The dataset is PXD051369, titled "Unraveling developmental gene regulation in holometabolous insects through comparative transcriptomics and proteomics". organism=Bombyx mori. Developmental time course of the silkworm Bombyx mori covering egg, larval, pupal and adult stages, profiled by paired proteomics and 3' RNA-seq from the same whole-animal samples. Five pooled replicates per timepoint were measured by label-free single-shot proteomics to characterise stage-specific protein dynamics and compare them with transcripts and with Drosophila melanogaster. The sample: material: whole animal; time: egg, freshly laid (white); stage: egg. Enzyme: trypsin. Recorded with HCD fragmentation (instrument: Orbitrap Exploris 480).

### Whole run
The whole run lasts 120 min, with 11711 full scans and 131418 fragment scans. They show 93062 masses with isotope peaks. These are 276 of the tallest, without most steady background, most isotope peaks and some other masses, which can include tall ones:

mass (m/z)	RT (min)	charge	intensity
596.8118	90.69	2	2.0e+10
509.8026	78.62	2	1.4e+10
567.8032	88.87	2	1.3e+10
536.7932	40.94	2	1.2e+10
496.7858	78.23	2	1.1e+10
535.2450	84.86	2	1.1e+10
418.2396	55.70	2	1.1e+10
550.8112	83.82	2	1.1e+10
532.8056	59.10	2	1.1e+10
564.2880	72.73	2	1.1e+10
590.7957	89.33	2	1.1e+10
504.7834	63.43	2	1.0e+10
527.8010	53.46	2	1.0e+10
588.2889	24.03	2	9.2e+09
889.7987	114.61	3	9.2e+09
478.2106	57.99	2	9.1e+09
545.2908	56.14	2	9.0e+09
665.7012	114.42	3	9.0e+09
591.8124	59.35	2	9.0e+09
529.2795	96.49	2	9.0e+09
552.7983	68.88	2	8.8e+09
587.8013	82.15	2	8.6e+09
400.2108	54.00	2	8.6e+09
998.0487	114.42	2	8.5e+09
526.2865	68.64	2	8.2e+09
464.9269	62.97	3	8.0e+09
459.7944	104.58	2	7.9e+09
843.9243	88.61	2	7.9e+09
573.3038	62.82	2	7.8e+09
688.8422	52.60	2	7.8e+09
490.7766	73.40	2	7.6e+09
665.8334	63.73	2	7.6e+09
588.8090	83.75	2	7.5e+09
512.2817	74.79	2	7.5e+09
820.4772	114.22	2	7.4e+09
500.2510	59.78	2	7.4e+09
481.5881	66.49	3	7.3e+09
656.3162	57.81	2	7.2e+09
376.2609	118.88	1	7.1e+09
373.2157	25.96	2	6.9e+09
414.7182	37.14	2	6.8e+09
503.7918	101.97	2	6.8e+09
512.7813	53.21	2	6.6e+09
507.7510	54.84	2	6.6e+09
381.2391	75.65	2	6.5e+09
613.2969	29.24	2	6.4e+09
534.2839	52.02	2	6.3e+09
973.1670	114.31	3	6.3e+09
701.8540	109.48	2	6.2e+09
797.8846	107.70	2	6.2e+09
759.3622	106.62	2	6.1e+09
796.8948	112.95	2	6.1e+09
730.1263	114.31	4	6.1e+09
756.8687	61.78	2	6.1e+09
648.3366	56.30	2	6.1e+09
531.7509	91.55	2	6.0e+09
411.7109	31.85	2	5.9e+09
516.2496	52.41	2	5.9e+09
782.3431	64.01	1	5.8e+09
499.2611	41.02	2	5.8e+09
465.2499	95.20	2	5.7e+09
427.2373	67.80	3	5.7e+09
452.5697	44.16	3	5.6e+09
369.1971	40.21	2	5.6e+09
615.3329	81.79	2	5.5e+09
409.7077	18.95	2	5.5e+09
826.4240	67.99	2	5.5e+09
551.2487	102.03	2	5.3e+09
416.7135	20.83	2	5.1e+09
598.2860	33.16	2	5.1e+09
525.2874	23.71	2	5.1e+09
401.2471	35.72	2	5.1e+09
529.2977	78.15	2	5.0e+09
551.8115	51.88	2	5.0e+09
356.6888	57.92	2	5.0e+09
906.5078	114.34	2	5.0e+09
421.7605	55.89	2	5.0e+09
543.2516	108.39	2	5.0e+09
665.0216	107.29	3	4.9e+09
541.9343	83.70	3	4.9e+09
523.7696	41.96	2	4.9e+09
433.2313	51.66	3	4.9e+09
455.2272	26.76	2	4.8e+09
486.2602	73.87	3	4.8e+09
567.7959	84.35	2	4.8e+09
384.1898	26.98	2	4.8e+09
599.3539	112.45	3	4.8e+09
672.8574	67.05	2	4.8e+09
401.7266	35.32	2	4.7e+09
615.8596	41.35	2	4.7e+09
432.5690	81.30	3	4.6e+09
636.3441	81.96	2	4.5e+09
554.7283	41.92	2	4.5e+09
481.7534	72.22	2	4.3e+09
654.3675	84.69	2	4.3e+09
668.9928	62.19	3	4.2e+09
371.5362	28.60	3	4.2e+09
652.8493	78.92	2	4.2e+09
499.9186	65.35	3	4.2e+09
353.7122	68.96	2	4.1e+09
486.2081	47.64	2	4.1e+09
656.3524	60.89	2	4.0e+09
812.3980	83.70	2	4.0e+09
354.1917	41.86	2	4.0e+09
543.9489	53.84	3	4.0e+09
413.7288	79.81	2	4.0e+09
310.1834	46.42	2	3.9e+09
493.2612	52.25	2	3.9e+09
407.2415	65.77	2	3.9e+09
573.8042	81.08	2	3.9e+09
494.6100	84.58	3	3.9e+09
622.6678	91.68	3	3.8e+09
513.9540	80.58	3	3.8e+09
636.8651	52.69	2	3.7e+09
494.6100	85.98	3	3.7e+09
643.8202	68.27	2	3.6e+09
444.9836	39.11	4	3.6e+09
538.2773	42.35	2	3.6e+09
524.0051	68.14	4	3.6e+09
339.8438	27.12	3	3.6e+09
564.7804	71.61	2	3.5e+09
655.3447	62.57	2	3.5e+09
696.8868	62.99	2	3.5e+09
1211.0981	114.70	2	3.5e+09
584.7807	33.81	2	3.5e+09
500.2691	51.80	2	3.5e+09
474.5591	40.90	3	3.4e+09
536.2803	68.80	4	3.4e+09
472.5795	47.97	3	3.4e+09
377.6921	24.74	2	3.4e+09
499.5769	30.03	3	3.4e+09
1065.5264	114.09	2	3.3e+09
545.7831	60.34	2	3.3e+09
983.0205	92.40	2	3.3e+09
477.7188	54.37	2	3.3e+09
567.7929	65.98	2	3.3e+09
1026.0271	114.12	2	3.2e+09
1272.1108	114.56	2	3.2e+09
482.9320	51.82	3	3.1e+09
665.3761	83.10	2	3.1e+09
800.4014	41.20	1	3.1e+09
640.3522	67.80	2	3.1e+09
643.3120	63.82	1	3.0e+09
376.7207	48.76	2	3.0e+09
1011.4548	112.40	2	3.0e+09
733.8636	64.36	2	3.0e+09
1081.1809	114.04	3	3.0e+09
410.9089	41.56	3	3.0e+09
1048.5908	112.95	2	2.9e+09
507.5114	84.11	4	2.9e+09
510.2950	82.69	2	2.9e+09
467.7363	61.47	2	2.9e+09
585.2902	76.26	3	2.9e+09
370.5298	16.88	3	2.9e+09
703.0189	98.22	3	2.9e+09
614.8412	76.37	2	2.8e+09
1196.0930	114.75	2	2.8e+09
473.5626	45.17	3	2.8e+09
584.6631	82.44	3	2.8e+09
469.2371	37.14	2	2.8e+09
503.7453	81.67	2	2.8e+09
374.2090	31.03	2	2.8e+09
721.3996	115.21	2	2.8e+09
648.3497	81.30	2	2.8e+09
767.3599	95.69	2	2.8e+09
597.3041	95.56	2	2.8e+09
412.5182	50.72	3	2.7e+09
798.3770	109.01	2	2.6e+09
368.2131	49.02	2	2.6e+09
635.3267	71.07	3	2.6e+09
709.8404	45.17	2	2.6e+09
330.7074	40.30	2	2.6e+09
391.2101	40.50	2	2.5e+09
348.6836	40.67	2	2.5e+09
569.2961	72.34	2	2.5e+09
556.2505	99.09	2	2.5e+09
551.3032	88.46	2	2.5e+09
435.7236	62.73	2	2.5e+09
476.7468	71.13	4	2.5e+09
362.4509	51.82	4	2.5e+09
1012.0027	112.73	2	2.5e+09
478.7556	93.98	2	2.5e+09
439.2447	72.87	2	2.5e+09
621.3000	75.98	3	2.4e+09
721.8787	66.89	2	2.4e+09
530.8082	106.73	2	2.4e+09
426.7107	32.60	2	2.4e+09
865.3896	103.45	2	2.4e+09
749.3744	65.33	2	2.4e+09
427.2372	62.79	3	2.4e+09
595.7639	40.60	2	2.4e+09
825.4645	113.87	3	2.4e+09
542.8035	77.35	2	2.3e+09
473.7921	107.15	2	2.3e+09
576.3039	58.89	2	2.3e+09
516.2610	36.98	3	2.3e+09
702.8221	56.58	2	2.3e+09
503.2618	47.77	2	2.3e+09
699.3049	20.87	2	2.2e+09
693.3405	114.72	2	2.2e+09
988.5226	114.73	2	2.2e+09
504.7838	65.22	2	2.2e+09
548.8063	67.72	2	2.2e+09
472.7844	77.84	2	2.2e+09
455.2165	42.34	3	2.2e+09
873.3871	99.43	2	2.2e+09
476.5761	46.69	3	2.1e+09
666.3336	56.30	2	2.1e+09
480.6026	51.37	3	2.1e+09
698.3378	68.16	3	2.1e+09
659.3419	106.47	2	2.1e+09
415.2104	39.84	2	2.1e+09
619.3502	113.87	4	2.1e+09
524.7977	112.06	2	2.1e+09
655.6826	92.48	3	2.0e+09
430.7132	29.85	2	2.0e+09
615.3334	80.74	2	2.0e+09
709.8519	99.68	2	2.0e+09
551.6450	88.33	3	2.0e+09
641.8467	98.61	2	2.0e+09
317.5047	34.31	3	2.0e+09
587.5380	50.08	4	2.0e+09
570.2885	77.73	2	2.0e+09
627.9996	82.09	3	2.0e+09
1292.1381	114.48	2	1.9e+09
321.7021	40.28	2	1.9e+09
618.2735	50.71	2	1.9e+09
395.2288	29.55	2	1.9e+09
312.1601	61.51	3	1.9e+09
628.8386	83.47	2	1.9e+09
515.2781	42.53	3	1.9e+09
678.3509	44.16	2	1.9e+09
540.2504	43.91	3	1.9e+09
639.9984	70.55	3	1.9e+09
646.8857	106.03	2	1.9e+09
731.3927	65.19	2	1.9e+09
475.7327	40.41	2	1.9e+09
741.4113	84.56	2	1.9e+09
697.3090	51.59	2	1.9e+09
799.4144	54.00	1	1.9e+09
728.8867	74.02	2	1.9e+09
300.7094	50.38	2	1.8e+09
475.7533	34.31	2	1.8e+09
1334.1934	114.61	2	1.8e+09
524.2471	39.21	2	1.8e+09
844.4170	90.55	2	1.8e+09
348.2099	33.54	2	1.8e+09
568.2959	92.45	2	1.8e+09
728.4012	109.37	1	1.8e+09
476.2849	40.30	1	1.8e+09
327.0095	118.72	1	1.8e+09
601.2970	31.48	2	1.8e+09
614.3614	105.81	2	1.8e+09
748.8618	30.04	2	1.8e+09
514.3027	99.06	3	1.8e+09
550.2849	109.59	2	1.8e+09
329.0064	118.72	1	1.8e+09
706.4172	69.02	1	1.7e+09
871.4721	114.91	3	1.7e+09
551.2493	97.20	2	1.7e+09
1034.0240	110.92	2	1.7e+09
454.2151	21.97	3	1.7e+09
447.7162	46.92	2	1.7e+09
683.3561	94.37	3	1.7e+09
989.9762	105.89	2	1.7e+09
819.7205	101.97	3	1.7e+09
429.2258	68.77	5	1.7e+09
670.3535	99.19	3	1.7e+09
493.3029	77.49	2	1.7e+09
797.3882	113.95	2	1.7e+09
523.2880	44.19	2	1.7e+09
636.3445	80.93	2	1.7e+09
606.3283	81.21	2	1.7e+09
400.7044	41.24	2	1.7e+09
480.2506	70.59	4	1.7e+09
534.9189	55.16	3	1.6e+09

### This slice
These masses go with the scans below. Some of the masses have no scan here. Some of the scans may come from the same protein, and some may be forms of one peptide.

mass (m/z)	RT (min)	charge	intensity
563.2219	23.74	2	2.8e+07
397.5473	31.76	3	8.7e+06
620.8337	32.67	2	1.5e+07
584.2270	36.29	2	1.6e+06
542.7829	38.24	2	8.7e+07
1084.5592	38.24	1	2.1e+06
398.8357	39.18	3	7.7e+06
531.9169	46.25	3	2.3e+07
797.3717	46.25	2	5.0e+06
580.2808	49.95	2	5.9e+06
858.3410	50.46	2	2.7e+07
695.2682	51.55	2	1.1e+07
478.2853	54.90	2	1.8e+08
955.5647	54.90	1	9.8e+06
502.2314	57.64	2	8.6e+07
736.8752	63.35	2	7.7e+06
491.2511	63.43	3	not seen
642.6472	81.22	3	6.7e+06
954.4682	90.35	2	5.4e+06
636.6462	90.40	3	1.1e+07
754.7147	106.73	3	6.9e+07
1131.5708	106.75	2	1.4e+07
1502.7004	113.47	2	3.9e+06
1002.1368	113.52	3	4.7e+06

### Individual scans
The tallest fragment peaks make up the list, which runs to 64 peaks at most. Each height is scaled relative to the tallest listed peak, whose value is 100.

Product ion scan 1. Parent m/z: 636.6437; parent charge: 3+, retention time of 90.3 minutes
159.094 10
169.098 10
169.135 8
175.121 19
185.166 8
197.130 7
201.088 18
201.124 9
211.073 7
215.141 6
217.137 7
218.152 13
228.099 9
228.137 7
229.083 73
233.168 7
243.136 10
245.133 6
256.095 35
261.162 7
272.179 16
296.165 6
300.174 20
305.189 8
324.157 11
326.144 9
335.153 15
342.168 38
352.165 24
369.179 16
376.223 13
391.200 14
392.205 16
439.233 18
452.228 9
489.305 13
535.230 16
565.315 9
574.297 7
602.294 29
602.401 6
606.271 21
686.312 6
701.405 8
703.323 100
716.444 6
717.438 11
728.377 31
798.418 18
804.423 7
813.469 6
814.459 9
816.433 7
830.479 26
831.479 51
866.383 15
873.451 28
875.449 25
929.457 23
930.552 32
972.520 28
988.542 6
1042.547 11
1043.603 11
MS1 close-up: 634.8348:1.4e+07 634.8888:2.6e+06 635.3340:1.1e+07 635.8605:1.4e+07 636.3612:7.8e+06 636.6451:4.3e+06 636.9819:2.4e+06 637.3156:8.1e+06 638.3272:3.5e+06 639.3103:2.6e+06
Peak annotations:
703.323: y6
602.294: b5
352.165: y6++
929.457: b8
606.271: y5
175.121: y1
439.233: b4
798.418: b7
369.179: int PAAE
535.230: y4
866.383: y7
335.153: y2
1042.547: b9
326.144: b3
Suggested sequence: TSHLYPVMLYPAAEC(cam)R
Match confidence: almost certain

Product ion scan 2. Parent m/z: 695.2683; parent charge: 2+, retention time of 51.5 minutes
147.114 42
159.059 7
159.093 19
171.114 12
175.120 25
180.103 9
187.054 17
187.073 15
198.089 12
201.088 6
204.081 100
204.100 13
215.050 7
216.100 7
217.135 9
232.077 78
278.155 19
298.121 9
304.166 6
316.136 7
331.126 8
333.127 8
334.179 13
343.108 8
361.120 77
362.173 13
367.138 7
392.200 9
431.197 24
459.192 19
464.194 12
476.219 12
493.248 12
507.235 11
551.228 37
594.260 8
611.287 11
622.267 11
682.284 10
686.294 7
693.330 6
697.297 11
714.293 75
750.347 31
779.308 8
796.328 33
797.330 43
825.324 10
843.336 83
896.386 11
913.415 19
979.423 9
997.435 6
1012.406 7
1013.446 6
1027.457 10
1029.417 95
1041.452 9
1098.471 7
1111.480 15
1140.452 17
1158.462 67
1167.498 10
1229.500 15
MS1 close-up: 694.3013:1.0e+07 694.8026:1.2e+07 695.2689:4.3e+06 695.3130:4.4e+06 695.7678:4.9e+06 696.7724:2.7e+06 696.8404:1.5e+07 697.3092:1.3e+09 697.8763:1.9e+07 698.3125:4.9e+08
Peak annotations:
204.081: a2
1029.417: y7
843.336: y6
232.077: b2
361.120: b3
714.293: y5
1158.462: y8
551.228: y4
175.120: y1
159.093: immonium W
1140.452: y8-H2O
1229.500: y9
464.194: y3
825.324: y6-H2O
333.127: a3
343.108: b3-H2O
304.166: y2
201.088: int AE
Suggested sequence: C(cam)AEWEYSC(cam)ER
Match confidence: almost certain

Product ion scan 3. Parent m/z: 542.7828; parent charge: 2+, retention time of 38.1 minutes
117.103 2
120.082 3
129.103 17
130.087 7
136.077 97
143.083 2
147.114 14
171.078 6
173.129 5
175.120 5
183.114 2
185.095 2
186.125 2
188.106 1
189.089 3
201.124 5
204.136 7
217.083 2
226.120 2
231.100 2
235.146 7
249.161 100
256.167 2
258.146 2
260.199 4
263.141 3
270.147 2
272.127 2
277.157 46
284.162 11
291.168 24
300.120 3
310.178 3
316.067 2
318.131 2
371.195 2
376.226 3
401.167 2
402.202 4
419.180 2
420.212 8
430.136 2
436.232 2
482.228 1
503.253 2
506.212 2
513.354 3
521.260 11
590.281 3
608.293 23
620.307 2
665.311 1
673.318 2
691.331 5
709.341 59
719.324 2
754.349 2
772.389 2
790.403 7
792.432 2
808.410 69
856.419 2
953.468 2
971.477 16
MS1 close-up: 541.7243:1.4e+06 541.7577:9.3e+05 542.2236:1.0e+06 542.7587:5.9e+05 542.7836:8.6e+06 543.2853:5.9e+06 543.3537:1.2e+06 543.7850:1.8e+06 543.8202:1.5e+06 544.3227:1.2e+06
Peak annotations:
249.161: a2
136.077: immonium Y
808.410: y8
709.341: y7
277.157: b2
291.168: y3
608.293: y6
129.103: y1-H2O
971.477: y9
147.114: y1
521.260: y5
420.212: y4
235.146: int YV-CO
204.136: y2
130.087: y1-NH3
790.403: y8-H2O
171.078: int TS-H2O
201.124: int VT
173.129: int VT-CO
691.331: y7-H2O
402.202: y4-H2O
300.120: int STE-H2O
189.089: int TS
376.226: b3
590.281: y6-H2O
263.141: int YV
419.180: int TSTE
186.125: y2-H2O
318.131: int STE
231.100: int TE
953.468: y9-H2O
217.083: int ES
183.114: int VT-H2O
503.253: y5-H2O
Suggested sequence: LYVTSTESGK
Match confidence: almost certain

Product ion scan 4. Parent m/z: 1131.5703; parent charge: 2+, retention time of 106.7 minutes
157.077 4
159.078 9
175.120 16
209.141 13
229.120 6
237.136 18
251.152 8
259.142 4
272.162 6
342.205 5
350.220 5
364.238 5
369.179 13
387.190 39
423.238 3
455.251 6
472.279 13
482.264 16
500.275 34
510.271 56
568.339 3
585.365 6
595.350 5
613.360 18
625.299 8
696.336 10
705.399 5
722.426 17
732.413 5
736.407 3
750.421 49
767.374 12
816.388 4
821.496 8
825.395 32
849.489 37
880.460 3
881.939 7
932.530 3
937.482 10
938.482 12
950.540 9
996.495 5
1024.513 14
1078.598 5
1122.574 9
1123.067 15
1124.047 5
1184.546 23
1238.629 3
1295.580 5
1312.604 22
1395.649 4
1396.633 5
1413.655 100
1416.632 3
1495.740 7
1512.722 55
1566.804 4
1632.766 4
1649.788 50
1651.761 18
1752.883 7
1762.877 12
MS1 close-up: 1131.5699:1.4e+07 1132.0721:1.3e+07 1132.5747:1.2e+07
Peak annotations:
1413.655: y13
510.271: y4
1512.722: y14
1649.788: y15
750.421: b7
387.190: b4
849.489: b8
500.275: b5
825.395: y15++
1184.546: y11
1312.604: y12
613.360: b6
237.136: int HV
722.426: a7
482.264: b5-H2O
175.120: y1
1123.067: parent-NH3++
1024.513: y10
209.141: int HV-CO
472.279: a5
369.179: b4-H2O
767.374: y7
1762.877: y16
938.482: y17++
937.482: y9
696.336: y6
950.540: b9
1122.574: parent-H2O++
159.078: b2
821.496: a8
625.299: y5
251.152: int LH
881.939: y16++
1752.883: b17
272.162: b3
229.120: int LD
585.365: a6
595.350: b6-H2O
1295.580: y12-NH3
1078.598: b10
350.220: int LHV
342.205: int LDL
364.238: int LLH
732.413: b7-H2O
1396.633: y13-NH3
816.388: y15-H2O++
1632.766: y15-NH3
259.142: y2-NH3
1566.804: b15
1395.649: y13-H2O
932.530: b9-H2O
423.238: y3
880.460: y8
1238.629: b11
Suggested sequence: SALDLLHVTQC(cam)SGLAADSFTR
Match confidence: almost certain

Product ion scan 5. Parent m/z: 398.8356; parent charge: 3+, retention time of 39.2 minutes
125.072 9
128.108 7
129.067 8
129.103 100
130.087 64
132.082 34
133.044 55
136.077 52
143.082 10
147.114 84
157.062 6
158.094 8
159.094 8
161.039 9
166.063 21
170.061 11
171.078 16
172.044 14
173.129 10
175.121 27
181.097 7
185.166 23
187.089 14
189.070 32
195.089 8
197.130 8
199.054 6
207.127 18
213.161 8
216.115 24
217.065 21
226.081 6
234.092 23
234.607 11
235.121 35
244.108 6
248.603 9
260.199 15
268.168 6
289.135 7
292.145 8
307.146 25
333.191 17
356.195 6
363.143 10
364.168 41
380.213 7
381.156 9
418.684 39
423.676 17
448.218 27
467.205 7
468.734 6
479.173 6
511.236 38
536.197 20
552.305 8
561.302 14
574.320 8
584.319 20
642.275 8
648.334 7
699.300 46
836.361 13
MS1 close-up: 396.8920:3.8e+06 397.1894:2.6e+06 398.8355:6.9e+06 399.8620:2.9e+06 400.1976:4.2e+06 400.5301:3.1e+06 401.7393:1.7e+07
Peak annotations:
129.103: y1-H2O
147.114: y1
130.087: y1-NH3
133.044: a1
699.300: y6
364.168: y3
418.684: y7++
511.236: y4
307.146: y2
234.092: a2
836.361: y7
248.603: b4++
642.275: y5
292.145: int PHG
289.135: y2-H2O
Suggested sequence: C(cam)TPHGMFGC(cam)K
Match confidence: almost certain

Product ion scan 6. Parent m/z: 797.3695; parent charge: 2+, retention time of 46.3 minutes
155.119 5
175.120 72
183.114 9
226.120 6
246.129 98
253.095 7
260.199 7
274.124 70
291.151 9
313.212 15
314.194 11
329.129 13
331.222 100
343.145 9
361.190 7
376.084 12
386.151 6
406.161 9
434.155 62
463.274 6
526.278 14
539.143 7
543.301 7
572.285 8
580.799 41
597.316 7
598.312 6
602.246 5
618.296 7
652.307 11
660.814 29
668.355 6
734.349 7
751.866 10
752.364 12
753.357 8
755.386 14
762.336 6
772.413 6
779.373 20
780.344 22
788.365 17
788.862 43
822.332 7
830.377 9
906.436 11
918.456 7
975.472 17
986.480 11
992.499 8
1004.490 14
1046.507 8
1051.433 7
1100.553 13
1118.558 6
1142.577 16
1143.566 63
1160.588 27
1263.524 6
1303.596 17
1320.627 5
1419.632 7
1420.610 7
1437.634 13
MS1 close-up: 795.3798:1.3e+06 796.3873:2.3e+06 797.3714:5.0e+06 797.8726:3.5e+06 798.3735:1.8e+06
Peak annotations:
331.222: y2
246.129: a2
175.120: y1
274.124: b2
1143.566: y11-NH3
434.155: b3
788.862: parent-NH3++
580.799: y11++
660.814: y12++
1160.588: y11
1303.596: y12-NH3
788.365: parent-H2O++
975.472: y9-NH3
1142.577: y11-H2O
313.212: y2-H2O
755.386: y7-NH3
526.278: y4-NH3
329.129: int C(cam)PA
314.194: y2-NH3
652.307: y12-NH3++
406.161: a3
572.285: y11-NH3++
1046.507: y10-NH3
992.499: y9
543.301: y4
597.316: y5-NH3
822.332: b7
918.456: y8-NH3
1419.632: b13
1051.433: b10
668.355: y6-NH3
772.413: y7
386.151: int C(cam)PAG
226.120: int PAG
1263.524: b12
1320.627: y12
602.246: b5
Suggested sequence: C(cam)LC(cam)PAGYSAAPDRR
Match confidence: almost certain

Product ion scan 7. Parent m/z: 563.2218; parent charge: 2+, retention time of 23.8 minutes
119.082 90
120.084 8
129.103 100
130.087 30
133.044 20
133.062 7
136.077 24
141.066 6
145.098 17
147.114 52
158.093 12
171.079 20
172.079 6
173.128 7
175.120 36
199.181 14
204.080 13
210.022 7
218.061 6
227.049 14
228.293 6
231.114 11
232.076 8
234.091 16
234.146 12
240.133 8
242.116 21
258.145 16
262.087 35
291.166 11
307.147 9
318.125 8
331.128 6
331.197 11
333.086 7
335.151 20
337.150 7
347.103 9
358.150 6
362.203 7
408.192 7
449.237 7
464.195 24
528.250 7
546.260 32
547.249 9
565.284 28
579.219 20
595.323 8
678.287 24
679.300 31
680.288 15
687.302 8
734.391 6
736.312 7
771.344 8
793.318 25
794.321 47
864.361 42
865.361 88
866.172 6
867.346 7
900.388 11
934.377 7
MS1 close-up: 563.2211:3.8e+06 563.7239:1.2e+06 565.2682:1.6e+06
Peak annotations:
864.361: y7
175.120: y1
262.087: b2
793.318: y6
678.287: y5
464.195: y3
335.151: y2
579.219: y4
133.044: immonium C(cam)
234.091: a2
158.093: y1-NH3
347.103: int C(cam)AD
318.125: y2-NH3
Suggested sequence: TC(cam)ADVDEC(cam)R
Match confidence: almost certain

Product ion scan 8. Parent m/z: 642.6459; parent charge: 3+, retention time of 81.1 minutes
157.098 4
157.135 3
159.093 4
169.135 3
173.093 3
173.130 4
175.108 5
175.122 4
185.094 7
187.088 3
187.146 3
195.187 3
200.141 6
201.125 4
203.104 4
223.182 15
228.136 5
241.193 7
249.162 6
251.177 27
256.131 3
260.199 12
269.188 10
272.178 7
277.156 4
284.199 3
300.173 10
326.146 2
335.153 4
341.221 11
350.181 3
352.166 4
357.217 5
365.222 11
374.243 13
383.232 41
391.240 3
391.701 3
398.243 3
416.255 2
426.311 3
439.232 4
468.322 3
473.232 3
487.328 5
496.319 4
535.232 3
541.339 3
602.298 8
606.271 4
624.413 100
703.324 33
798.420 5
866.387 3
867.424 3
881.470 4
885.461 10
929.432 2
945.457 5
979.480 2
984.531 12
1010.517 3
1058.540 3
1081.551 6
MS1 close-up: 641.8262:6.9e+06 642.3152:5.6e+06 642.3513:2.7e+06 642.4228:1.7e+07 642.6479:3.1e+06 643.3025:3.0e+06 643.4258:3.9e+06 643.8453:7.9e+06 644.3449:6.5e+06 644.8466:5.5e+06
Peak annotations:
703.324: y6
602.298: b5
798.420: b7
945.457: b8
335.153: y2
606.271: y5
352.166: y6++
175.122: y1
439.232: b4
473.232: b8++
866.387: y7
1058.540: b9
350.181: b6++
535.232: y4
979.480: y8
326.146: b3
Suggested sequence: TSHLYPVM(ox)LYPAAEC(cam)R as its M+2 isotope
Match confidence: almost certain

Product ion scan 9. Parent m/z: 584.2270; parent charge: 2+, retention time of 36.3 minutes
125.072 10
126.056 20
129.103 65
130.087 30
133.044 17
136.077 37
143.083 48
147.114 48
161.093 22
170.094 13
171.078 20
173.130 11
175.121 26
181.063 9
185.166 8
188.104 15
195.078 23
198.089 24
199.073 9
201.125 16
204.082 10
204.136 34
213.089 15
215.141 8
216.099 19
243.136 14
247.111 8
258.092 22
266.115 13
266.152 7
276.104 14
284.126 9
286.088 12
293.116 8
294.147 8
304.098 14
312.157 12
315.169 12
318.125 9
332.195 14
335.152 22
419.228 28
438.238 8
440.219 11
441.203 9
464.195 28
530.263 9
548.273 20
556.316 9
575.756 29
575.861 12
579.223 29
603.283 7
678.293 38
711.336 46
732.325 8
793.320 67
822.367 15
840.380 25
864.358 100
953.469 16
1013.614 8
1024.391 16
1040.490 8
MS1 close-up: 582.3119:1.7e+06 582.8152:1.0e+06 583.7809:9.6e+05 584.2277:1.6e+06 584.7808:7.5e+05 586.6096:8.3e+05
Relative to scan 7, this peptide measures about 42.01 Da heavier. Recurring here: that scan's y1, y2, y3, y4, y5, y6 and y7. Shifted by that mass: scan 7's b2 to 304.098.
Peak annotations:
864.358: y7
793.320: y6
678.293: y5
579.223: y4
464.195: y3
175.121: y1
335.152: y2
133.044: immonium C(cam)
1024.391: y8
304.098: b2
276.104: a2
286.088: b2-H2O
318.125: y2-NH3
Suggested sequence: (ac)-TC(cam)ADVDEC(cam)R
Match confidence: highly likely

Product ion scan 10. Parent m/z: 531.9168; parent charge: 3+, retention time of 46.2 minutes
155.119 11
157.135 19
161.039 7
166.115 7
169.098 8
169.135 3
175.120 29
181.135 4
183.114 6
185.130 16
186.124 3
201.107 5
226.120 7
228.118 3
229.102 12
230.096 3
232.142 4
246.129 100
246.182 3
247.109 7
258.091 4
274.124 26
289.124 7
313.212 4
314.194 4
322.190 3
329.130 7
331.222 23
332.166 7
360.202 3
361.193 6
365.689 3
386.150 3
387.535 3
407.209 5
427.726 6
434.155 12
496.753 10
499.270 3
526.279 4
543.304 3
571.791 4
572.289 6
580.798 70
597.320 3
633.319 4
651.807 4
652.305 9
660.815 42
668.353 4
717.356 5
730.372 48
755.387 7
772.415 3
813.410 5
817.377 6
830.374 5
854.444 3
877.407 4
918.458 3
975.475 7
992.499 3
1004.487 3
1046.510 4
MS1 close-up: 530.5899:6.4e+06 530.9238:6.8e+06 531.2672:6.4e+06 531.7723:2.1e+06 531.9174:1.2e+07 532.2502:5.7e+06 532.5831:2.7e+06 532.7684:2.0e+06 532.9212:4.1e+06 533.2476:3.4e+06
The same neutral mass as scan 6, in a different charge state and at about the same time. Shared peaks include that scan's b3, y1, y2, y4, y7, y9, y11++ and y12++.
Peak annotations:
246.129: a2
580.798: y11++
660.815: y12++
175.120: y1
274.124: b2
331.222: y2
434.155: b3
496.753: y9++
652.305: y12-NH3++
169.098: int PA
166.115: y2++
226.120: int PAG
329.130: int C(cam)PA
975.475: y9-NH3
755.387: y7-NH3
572.289: y11-NH3++
717.356: y13++
651.807: y12-H2O++
1046.510: y10-NH3
526.279: y4-NH3
258.091: int C(cam)P
571.791: y11-H2O++
668.353: y6-NH3
313.212: y2-H2O
314.194: y2-NH3
543.304: y4
772.415: y7
387.535: y11+++
597.320: y5-NH3
230.096: int C(cam)P-CO
992.499: y9
918.458: y8-NH3
386.150: int C(cam)PAG
Suggested sequence: C(cam)LC(cam)PAGYSAAPDRR
Match confidence: almost certain
Looks chimeric with: AIM(ox)PC(cam)IQGR (2+), giving b2 185.130, y2 232.142, b3 332.166, y3 360.202, y5 633.319, y6 730.372, y7 877.407

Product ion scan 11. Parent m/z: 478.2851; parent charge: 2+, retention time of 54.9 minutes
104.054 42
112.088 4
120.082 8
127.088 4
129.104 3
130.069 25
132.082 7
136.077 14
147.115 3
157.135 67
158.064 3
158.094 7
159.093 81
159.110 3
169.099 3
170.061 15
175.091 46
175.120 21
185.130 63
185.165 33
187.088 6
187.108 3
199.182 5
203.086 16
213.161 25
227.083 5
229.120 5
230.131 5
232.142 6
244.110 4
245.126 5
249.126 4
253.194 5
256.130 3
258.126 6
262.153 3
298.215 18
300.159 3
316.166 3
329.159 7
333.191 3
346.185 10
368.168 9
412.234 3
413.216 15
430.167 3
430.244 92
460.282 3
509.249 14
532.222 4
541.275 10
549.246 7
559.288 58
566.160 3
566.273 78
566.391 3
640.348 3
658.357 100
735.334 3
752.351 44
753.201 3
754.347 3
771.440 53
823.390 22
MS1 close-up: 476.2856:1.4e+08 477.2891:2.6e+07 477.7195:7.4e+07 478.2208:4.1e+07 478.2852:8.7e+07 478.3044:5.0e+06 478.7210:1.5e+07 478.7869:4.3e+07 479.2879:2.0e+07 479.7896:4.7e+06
Peak annotations:
658.357: y6
430.244: y4
157.135: a2
185.130: b2
559.288: y5
771.440: y7
185.165: int IV-CO
213.161: int IV
175.120: y1
298.215: b3
413.216: y4-NH3
541.275: y5-H2O
158.094: y1-NH3
245.126: y2-NH3
229.120: int VE
112.088: immonium R-NH3
256.130: int PAS
169.099: int PA
262.153: y2
333.191: y3
412.234: y4-H2O
640.348: y6-H2O
316.166: y3-NH3
Suggested sequence: ALIVEPASR
Match confidence: almost certain
Looks chimeric with: MAWGYNGR (2+), giving b2 203.086, y2 232.142, y3 346.185, y4 509.249, y5 566.273, y6 752.351, y7 823.390

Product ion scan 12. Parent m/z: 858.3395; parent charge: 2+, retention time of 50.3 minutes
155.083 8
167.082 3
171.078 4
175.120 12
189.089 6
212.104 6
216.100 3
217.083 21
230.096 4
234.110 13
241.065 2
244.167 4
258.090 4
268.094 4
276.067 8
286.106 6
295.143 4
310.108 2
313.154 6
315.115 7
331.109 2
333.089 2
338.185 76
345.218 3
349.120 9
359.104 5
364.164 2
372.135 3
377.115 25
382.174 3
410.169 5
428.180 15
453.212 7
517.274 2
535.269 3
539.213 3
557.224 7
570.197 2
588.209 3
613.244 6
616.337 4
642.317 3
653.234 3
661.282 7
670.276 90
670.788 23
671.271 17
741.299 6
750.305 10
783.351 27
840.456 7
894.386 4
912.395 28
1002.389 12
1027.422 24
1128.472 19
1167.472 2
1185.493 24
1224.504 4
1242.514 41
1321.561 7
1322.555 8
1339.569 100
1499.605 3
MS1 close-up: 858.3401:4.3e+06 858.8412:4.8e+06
Peak annotations:
1339.569: y12
338.185: y2
1242.514: y11
912.395: y7
783.351: y6
377.115: b3
1027.422: y8
1185.493: y10
217.083: b2
1128.472: y9
428.180: int PGGTD
175.120: y1
750.305: y13++
349.120: a3
276.067: int DC(cam)
1322.555: y12-H2O 13C
155.083: int PG
557.224: int PGGTDE
661.282: y12-H2O++
453.212: y3
1321.561: y12-H2O
315.115: int C(cam)PG
189.089: a2
212.104: int PGG
613.244: y4
313.154: int PGGT
741.299: y13-H2O++
359.104: b3-H2O
1224.504: y11-H2O
894.386: y7-H2O
230.096: int C(cam)P-CO
258.090: int C(cam)P
653.234: y5-NH3
372.135: int C(cam)PGG
216.100: int GGT
588.209: b6
1499.605: y13
1167.472: y10-H2O
570.197: b6-H2O
333.089: int GC(cam)D
Suggested sequence: TDC(cam)PGGTDEIGC(cam)DYR
Match confidence: almost certain

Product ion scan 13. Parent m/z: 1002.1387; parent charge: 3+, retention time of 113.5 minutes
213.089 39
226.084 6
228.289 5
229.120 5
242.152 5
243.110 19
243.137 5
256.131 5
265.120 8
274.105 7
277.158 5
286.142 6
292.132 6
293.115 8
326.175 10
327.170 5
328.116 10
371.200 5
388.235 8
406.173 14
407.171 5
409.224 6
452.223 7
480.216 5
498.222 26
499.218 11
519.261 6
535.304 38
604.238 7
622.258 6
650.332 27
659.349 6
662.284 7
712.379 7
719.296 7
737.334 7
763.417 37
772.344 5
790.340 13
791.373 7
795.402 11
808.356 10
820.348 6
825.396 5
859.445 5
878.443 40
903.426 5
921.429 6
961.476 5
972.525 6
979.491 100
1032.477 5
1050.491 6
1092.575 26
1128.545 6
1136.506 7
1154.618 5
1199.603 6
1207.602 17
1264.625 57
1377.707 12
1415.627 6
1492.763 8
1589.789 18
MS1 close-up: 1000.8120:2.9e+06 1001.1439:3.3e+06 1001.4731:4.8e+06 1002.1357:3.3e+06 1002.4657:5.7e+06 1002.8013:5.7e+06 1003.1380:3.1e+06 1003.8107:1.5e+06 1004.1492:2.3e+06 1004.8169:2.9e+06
Peak annotations:
979.491: y8
1264.625: y11
878.443: y7
213.089: int DP
535.304: y4
763.417: y6
650.332: y5
498.222: int PDLGD
1092.575: y9
1589.789: y14
1207.602: y10
790.340: b9-H2O
1377.707: y12
795.402: y14++
499.218: b6-H2O
326.175: int PDL
328.116: int DPD
808.356: b9
265.120: int EY-CO
388.235: y3
293.115: int EY
662.284: b7-H2O
719.296: b8-H2O
274.105: int SAD
921.429: b10
286.142: int DLG
1050.491: b11
292.132: int YGA
903.426: b10-H2O
242.152: int GAI
243.137: int IE
256.131: b3-H2O
229.120: int DL
327.170: b4-H2O
1032.477: b11-H2O
961.476: y8-H2O
Suggested sequence: SVSADGYGAIEYSDPDLGDITDLDFNVR
Match confidence: almost certain

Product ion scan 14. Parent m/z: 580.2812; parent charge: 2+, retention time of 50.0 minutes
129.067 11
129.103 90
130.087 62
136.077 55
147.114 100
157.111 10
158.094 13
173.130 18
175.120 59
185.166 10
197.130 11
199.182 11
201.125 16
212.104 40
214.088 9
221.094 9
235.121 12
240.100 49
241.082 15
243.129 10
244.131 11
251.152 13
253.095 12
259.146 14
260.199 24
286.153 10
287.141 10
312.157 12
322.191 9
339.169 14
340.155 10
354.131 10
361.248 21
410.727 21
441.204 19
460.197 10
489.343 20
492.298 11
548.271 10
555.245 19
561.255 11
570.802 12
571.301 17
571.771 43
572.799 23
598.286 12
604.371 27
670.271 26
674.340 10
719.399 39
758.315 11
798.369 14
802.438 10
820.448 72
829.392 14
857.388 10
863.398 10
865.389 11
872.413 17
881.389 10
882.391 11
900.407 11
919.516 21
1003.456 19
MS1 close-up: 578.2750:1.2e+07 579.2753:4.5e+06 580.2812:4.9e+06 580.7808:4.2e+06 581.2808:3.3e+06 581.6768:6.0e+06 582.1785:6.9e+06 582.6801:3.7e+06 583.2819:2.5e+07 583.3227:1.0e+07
Peak annotations:
175.120: y1
136.077: immonium Y
571.771: parent-NH3++
1003.456: y7
872.413: y6
829.392: a6
158.094: y1-NH3
598.286: b4
758.315: b5
857.388: b6
286.153: y2-NH3
157.111: y1-H2O
Suggested sequence: RMFYC(cam)VQR
Match confidence: almost certain

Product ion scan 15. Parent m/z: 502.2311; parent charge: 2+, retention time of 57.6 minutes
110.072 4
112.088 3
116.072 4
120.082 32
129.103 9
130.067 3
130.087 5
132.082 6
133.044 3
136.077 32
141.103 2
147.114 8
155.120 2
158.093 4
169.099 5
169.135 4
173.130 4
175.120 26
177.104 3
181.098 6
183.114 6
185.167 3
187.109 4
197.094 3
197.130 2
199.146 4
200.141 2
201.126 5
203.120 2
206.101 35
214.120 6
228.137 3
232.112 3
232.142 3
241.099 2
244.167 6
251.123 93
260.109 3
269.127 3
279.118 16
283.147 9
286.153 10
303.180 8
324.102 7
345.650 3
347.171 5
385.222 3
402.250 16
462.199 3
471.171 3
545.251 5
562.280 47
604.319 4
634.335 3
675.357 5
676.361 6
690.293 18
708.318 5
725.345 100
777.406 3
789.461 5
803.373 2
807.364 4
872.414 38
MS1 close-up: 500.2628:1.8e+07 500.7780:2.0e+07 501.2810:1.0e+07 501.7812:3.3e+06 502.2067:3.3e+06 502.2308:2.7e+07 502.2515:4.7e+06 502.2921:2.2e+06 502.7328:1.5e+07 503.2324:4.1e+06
Peak annotations:
725.345: y5
251.123: a2
562.280: y4
872.414: y6
120.082: immonium F
136.077: immonium Y
175.120: y1
402.250: y3
279.118: b2
286.153: y2-NH3
303.180: y2
324.102: int YC(cam)
545.251: y4-NH3
708.318: y5-NH3
158.093: y1-NH3
471.171: int FYC(cam)
232.112: int C(cam)V-CO
228.137: int VQ
385.222: y3-NH3
260.109: int C(cam)V
133.044: immonium C(cam)
112.088: immonium R-NH3
200.141: int VQ-CO
Suggested sequence: MFYC(cam)VQR
Match confidence: almost certain

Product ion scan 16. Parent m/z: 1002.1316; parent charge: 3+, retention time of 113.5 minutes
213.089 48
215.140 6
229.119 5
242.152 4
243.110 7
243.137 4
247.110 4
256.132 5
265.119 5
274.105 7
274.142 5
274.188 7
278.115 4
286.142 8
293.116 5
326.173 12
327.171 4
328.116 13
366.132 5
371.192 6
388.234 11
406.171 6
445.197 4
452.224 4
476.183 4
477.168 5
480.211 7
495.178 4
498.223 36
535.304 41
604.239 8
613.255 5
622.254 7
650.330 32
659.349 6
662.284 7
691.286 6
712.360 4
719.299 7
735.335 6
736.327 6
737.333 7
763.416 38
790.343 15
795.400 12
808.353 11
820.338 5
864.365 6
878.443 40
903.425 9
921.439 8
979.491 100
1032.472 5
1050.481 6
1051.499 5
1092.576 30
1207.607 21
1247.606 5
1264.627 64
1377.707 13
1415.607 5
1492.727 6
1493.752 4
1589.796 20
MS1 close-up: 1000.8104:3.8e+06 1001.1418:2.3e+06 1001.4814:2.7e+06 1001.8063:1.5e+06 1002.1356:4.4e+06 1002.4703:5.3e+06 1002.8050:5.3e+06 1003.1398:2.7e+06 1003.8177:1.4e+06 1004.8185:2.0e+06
The same precursor as scan 13 and at about the same time. The peaks in common include scan 13's y7, y8, y9, y10, y11, y12, y14 and y14++.
Peak annotations:
979.491: y8
1264.627: y11
213.089: int DP
535.304: y4
878.443: y7
763.416: y6
498.223: int PDLGD
650.330: y5
1092.576: y9
1207.607: y10
1589.796: y14
790.343: b9-H2O
1377.707: y12
328.116: int DPD
795.400: y14++
326.173: int PDL
388.234: y3
808.353: b9
903.425: b10-H2O
286.142: int DLG
921.439: b10
719.299: b8-H2O
274.188: y2
274.105: int SAD
662.284: b7-H2O
1492.727: y13
1050.481: b11
215.140: int IT
265.119: int EY-CO
274.142: b3
1032.472: b11-H2O
229.119: int DL
1415.607: b14
256.132: b3-H2O
1247.606: y11-NH3
293.116: int EY
366.132: int YSD
242.152: int GAI
495.178: int EYSD
243.137: int IE
445.197: int DITD
327.171: b4-H2O
278.115: int GYG
Suggested sequence: SVSADGYGAIEYSDPDLGDITDLDFNVR
Match confidence: almost certain

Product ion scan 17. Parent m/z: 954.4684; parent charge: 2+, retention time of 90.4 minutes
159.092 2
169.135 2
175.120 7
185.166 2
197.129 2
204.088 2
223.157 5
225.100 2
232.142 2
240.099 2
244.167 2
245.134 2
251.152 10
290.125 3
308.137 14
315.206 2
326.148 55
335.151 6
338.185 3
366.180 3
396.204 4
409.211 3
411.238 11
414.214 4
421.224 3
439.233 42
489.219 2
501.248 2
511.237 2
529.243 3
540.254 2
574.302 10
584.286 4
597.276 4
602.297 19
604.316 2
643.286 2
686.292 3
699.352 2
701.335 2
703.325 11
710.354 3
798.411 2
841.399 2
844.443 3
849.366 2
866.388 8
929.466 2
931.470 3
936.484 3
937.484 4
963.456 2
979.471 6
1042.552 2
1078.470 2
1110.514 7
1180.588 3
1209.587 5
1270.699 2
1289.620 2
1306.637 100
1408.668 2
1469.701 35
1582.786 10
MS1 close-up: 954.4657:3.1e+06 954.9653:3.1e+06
Same neutral mass as scan 1, in a different charge state and at about the same time. Recurring here: scan 1's b4, b5, b8, b9, y1, y2, y6 and y7.
Peak annotations:
1306.637: y11
326.148: b3
439.233: b4
1469.701: y12
602.297: b5
308.137: b3-H2O
411.238: a4
703.325: y6
574.302: a5
251.152: int HL
1582.786: y13
866.388: y7
1110.514: y9
175.120: y1
979.471: y8
335.151: y2
1209.587: y10
223.157: int HL-CO
584.286: b5-H2O
414.214: int HLY
421.224: b4-H2O
686.292: y6-NH3
338.185: int SHL
169.135: int PV-CO
1042.552: b9
225.100: int SH
197.129: int PV
1289.620: y11-NH3
245.134: int ML
929.466: b8
501.248: int SHLY
699.352: b6
849.366: y7-NH3
Suggested sequence: TSHLYPVMLYPAAEC(cam)R
Match confidence: almost certain

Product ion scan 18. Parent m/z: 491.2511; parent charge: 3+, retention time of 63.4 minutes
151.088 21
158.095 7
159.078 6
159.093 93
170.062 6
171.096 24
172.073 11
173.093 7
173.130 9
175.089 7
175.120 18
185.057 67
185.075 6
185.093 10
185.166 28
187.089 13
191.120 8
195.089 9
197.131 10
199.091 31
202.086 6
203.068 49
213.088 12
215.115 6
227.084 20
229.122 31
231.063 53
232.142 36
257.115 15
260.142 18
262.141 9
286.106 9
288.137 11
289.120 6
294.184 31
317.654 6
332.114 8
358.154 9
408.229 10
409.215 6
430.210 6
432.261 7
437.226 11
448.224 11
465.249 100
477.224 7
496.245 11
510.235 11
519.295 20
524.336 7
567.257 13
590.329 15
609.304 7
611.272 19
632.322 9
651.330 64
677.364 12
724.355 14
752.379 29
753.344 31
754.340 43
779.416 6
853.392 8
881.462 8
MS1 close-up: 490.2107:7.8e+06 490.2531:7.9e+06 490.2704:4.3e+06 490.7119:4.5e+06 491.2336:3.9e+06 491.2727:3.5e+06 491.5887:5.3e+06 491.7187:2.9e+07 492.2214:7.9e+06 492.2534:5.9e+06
Peak annotations:
159.093: immonium W
232.142: y2
151.088: y3-H2O++
519.295: y5
175.120: y1
590.329: y6
677.364: y7
510.235: b5
195.089: b2
609.304: b6
158.095: y1-NH3
432.261: y4
215.115: y2-NH3
Suggested sequence: GHESVVWSASLSGR
Match confidence: almost certain
Looks chimeric with: DDTWGNFK (2+), giving b2 231.063, y2 294.184, b3 332.114, y3 408.229, y4 465.249, y5 651.330, y6 752.379

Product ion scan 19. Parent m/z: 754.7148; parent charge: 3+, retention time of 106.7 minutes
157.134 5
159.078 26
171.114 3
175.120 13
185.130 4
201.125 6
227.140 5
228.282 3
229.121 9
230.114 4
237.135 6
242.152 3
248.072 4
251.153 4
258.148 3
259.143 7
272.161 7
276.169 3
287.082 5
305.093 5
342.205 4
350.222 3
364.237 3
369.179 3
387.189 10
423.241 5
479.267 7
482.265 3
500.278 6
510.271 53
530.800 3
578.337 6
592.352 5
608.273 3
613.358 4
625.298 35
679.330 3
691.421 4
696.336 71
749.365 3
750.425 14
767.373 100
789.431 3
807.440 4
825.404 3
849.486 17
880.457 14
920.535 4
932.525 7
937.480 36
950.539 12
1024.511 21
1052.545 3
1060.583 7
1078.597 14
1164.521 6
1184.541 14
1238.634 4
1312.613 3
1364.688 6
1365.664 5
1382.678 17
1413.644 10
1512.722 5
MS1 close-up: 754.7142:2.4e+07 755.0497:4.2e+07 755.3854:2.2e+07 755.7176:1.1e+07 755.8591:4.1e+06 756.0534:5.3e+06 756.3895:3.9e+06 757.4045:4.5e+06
Same neutral mass as scan 4, at another charge and at about the same time. The peaks in common include that scan's y8, y9, y10, y11, y12, y13, y14 and y15++.
Peak annotations:
767.373: y7
696.336: y6
510.271: y4
937.480: y9
625.298: y5
159.078: b2
1024.511: y10
849.486: b8
1382.678: b13
880.457: y8
1078.597: b10
750.425: b7
1184.541: y11
175.120: y1
950.539: b9
387.189: b4
1413.644: y13
229.121: int LD
1060.583: b10-H2O
259.143: y2-NH3
932.525: b9-H2O
479.267: int DLLH
272.161: b3
201.125: int VT
500.278: b5
1364.688: b13-H2O
237.135: int HV
287.082: int C(cam)SG-H2O
157.134: int AL-CO
1365.664: b13-NH3
1512.722: y14
423.241: y3
305.093: int C(cam)SG
251.153: int LH
342.205: int LDL
230.114: int TQ
613.358: b6
248.072: int C(cam)S
1238.634: b11
185.130: int AL
530.800: b10-H2O++
276.169: y2
825.404: y15++
608.273: y5-NH3
482.265: b5-H2O
171.114: int GL
369.179: b4-H2O
364.237: int LLH
1312.613: y12
749.365: y7-H2O
1052.545: y19++
258.148: int SGL
350.222: int LHV
242.152: int GLA
Suggested sequence: SALDLLHVTQC(cam)SGLAADSFTR
Match confidence: almost certain

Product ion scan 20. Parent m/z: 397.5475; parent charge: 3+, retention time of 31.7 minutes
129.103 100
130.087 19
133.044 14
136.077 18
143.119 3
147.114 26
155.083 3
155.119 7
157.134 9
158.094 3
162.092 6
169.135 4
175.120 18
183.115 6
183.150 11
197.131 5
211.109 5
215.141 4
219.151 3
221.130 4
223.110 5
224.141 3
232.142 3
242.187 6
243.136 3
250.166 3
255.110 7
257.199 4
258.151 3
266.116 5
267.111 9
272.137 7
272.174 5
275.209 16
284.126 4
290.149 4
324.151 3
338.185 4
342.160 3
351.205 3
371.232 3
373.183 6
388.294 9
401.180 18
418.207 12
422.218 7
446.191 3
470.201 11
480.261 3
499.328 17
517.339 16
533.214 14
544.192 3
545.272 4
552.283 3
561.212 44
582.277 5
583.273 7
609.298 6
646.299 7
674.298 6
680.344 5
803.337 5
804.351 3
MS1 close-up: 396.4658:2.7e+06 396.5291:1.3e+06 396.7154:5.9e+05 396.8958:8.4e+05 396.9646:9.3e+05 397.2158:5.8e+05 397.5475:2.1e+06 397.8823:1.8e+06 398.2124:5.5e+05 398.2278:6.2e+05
Peak annotations:
129.103: y1-H2O
561.212: b4
147.114: y1
130.087: y1-NH3
401.180: b3
499.328: y4-H2O
275.209: y2
517.339: y4
133.044: immonium C(cam)
533.214: a4
388.294: y3
646.299: a5
255.110: b2-NH3
272.137: b2
674.298: b5
373.183: a3
803.337: b6
257.199: y2-H2O
371.232: int ELK
250.166: y4-H2O++
Suggested sequence: DREC(cam)IELKK
Match confidence: almost certain

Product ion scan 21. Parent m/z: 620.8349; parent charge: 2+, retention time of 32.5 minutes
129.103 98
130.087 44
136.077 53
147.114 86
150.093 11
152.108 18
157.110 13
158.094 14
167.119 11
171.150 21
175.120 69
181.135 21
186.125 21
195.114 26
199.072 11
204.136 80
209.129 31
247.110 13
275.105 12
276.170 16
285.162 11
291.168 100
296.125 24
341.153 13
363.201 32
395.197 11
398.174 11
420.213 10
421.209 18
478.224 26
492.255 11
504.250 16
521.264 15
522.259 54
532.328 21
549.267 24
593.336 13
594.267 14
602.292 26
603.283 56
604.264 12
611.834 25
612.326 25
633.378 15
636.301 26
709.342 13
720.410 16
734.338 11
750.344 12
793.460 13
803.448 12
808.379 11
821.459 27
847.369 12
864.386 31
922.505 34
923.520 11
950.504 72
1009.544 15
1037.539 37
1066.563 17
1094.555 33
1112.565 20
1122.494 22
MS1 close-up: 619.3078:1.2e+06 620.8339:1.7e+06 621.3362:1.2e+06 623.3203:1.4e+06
Relative to scan 3, this peptide measures about 156.10 Da heavier. Shared peaks include that scan's y1, y2, y3, y4, y5 and y7. Moved by the same mass: that scan's b3 to 532.328 (b4 here).
Peak annotations:
291.168: y3
129.103: y1-H2O
147.114: y1
204.136: y2
950.504: b8
136.077: immonium Y
130.087: y1-NH3
1037.539: b9
922.505: a8
1094.555: b10
821.459: b7
612.326: parent-NH3++
611.834: parent-H2O++
186.125: y2-H2O
532.328: b4
1066.563: a10
720.410: b6
521.264: y5
633.378: b5
1009.544: a9
793.460: a7
709.342: y7
803.448: b7-H2O
420.213: y4
Suggested sequence: RLYVTSTESGK
Match confidence: almost certain

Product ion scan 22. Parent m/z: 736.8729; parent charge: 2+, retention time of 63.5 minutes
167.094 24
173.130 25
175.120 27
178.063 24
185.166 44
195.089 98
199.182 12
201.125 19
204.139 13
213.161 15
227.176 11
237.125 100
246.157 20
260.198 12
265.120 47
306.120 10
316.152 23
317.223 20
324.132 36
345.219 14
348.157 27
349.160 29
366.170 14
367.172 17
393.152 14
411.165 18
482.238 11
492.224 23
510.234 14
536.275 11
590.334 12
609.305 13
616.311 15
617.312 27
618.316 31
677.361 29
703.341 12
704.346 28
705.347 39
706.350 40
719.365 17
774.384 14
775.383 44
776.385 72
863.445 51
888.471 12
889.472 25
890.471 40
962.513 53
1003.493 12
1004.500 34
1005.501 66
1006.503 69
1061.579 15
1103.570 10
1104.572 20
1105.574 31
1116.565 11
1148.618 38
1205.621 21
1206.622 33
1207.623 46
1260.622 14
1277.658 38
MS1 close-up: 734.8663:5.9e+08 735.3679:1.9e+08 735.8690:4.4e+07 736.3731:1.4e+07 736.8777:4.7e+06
Peak annotations:
195.089: b2
962.513: y9
863.445: y8
1148.618: y11
1277.658: y12
324.132: b3
677.361: y7
175.120: y1
167.094: a2
316.152: int ESV
492.224: b5-H2O
411.165: b4
1061.579: y10
510.234: b5
1260.622: y12-NH3
393.152: b4-H2O
609.305: b6
590.334: y6
482.238: a5
306.120: b3-H2O
Suggested sequence: GHESVVWSASLSGR as its M+1 isotope
Match confidence: almost certain

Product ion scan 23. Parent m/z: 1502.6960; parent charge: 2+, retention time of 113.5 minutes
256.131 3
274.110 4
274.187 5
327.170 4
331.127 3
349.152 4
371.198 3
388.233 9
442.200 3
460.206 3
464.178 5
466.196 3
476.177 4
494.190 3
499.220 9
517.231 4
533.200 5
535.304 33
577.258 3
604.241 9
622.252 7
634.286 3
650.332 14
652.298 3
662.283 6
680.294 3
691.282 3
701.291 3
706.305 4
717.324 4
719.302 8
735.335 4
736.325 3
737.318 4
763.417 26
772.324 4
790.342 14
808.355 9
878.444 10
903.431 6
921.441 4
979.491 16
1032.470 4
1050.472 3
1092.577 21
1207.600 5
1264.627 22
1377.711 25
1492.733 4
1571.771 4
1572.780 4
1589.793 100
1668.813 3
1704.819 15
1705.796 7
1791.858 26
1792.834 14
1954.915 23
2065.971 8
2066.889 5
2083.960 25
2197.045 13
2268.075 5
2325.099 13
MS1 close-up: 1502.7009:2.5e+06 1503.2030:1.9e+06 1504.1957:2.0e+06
The same neutral mass as scan 16, in a different charge state and at about the same time. Shared peaks include scan 16's y7, y8, y9, y10, y11, y12, y13 and y14.
Peak annotations:
1589.793: y14
535.304: y4
1791.858: y16
763.417: y6
2083.960: y18
1377.711: y12
1954.915: y17
1264.627: y11
1092.577: y9
979.491: y8
1704.819: y15
650.332: y5
790.342: b9-H2O
2325.099: y21
2197.045: y19
878.444: y7
808.355: b9
388.233: y3
499.220: b6-H2O
719.302: b8-H2O
2065.971: y18-H2O
662.283: b7-H2O
903.431: b10-H2O
1207.600: y10
2268.075: y20
274.187: y2
1032.470: b11-H2O
349.152: int GYGA
1572.780: y14-NH3
517.231: b6
1492.733: y13
921.441: b10
327.170: b4-H2O
1571.771: y14-H2O
737.318: b8
371.198: int GAIE
1050.472: b11
256.131: b3-H2O
652.298: a7
680.294: b7
460.206: b5
442.200: b5-H2O
331.127: int SADG
Suggested sequence: SVSADGYGAIEYSDPDLGDITDLDFNVR
Match confidence: almost certain

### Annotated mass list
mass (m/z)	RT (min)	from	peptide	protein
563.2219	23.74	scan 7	TC(cam)ADVDEC(cam)R	EGF-like domain-containing protein (A0A8R2R6E2)
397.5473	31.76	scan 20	DREC(cam)IELKK	EGF-like domain-containing protein (A0A8R2R6E2)
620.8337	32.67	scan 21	RLYVTSTESGK	EGF-like domain-containing protein (A0A8R2R6E2)
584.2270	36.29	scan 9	(ac)-TC(cam)ADVDEC(cam)R	EGF-like domain-containing protein (A0A8R2R6E2)
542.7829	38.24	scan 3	LYVTSTESGK	EGF-like domain-containing protein (A0A8R2R6E2)
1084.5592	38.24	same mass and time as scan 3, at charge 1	LYVTSTESGK	EGF-like domain-containing protein (A0A8R2R6E2)
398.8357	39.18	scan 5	C(cam)TPHGMFGC(cam)K	EGF-like domain-containing protein (A0A8R2R6E2)
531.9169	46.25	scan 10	C(cam)LC(cam)PAGYSAAPDRR	EGF-like domain-containing protein (A0A8R2R6E2)
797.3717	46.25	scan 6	C(cam)LC(cam)PAGYSAAPDRR	EGF-like domain-containing protein (A0A8R2R6E2)
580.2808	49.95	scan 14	RMFYC(cam)VQR	EGF-like domain-containing protein (A0A8R2R6E2)
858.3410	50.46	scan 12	TDC(cam)PGGTDEIGC(cam)DYR	EGF-like domain-containing protein (A0A8R2R6E2)
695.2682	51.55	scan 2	C(cam)AEWEYSC(cam)ER	EGF-like domain-containing protein (A0A8R2R6E2)
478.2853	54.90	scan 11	ALIVEPASR	EGF-like domain-containing protein (A0A8R2R6E2)
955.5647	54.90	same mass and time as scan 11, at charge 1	ALIVEPASR	EGF-like domain-containing protein (A0A8R2R6E2)
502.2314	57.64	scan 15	MFYC(cam)VQR	EGF-like domain-containing protein (A0A8R2R6E2)
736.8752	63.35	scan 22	GHESVVWSASLSGR as its M+1 isotope	EGF-like domain-containing protein (A0A8R2R6E2)
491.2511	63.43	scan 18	GHESVVWSASLSGR	EGF-like domain-containing protein (A0A8R2R6E2)
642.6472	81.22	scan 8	TSHLYPVM(ox)LYPAAEC(cam)R as its M+2 isotope	EGF-like domain-containing protein (A0A8R2R6E2)
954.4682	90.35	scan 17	TSHLYPVMLYPAAEC(cam)R	EGF-like domain-containing protein (A0A8R2R6E2)
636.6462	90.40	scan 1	TSHLYPVMLYPAAEC(cam)R	EGF-like domain-containing protein (A0A8R2R6E2)
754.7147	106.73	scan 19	SALDLLHVTQC(cam)SGLAADSFTR	EGF-like domain-containing protein (A0A8R2R6E2)
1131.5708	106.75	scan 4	SALDLLHVTQC(cam)SGLAADSFTR	EGF-like domain-containing protein (A0A8R2R6E2)
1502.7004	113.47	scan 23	SVSADGYGAIEYSDPDLGDITDLDFNVR	EGF-like domain-containing protein (A0A8R2R6E2)
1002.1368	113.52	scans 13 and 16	SVSADGYGAIEYSDPDLGDITDLDFNVR	EGF-like domain-containing protein (A0A8R2R6E2)

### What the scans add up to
- Scans 1, 2, 3, 4, 5, 6, 7, 8, 9, 10, 11, 12, 13, 14, 15, 16, 17, 18, 19, 20, 21, 22 and 23: 15 peptides of EGF-like domain-containing protein (692651, A0A8R2R6E2). These scans cover residues 1502-1510, 1541-1550, 1566-1590, 1625-1640, 1695-1717, 1768-1795, 1798-1808 and 1875-1926 of its 2208 residues.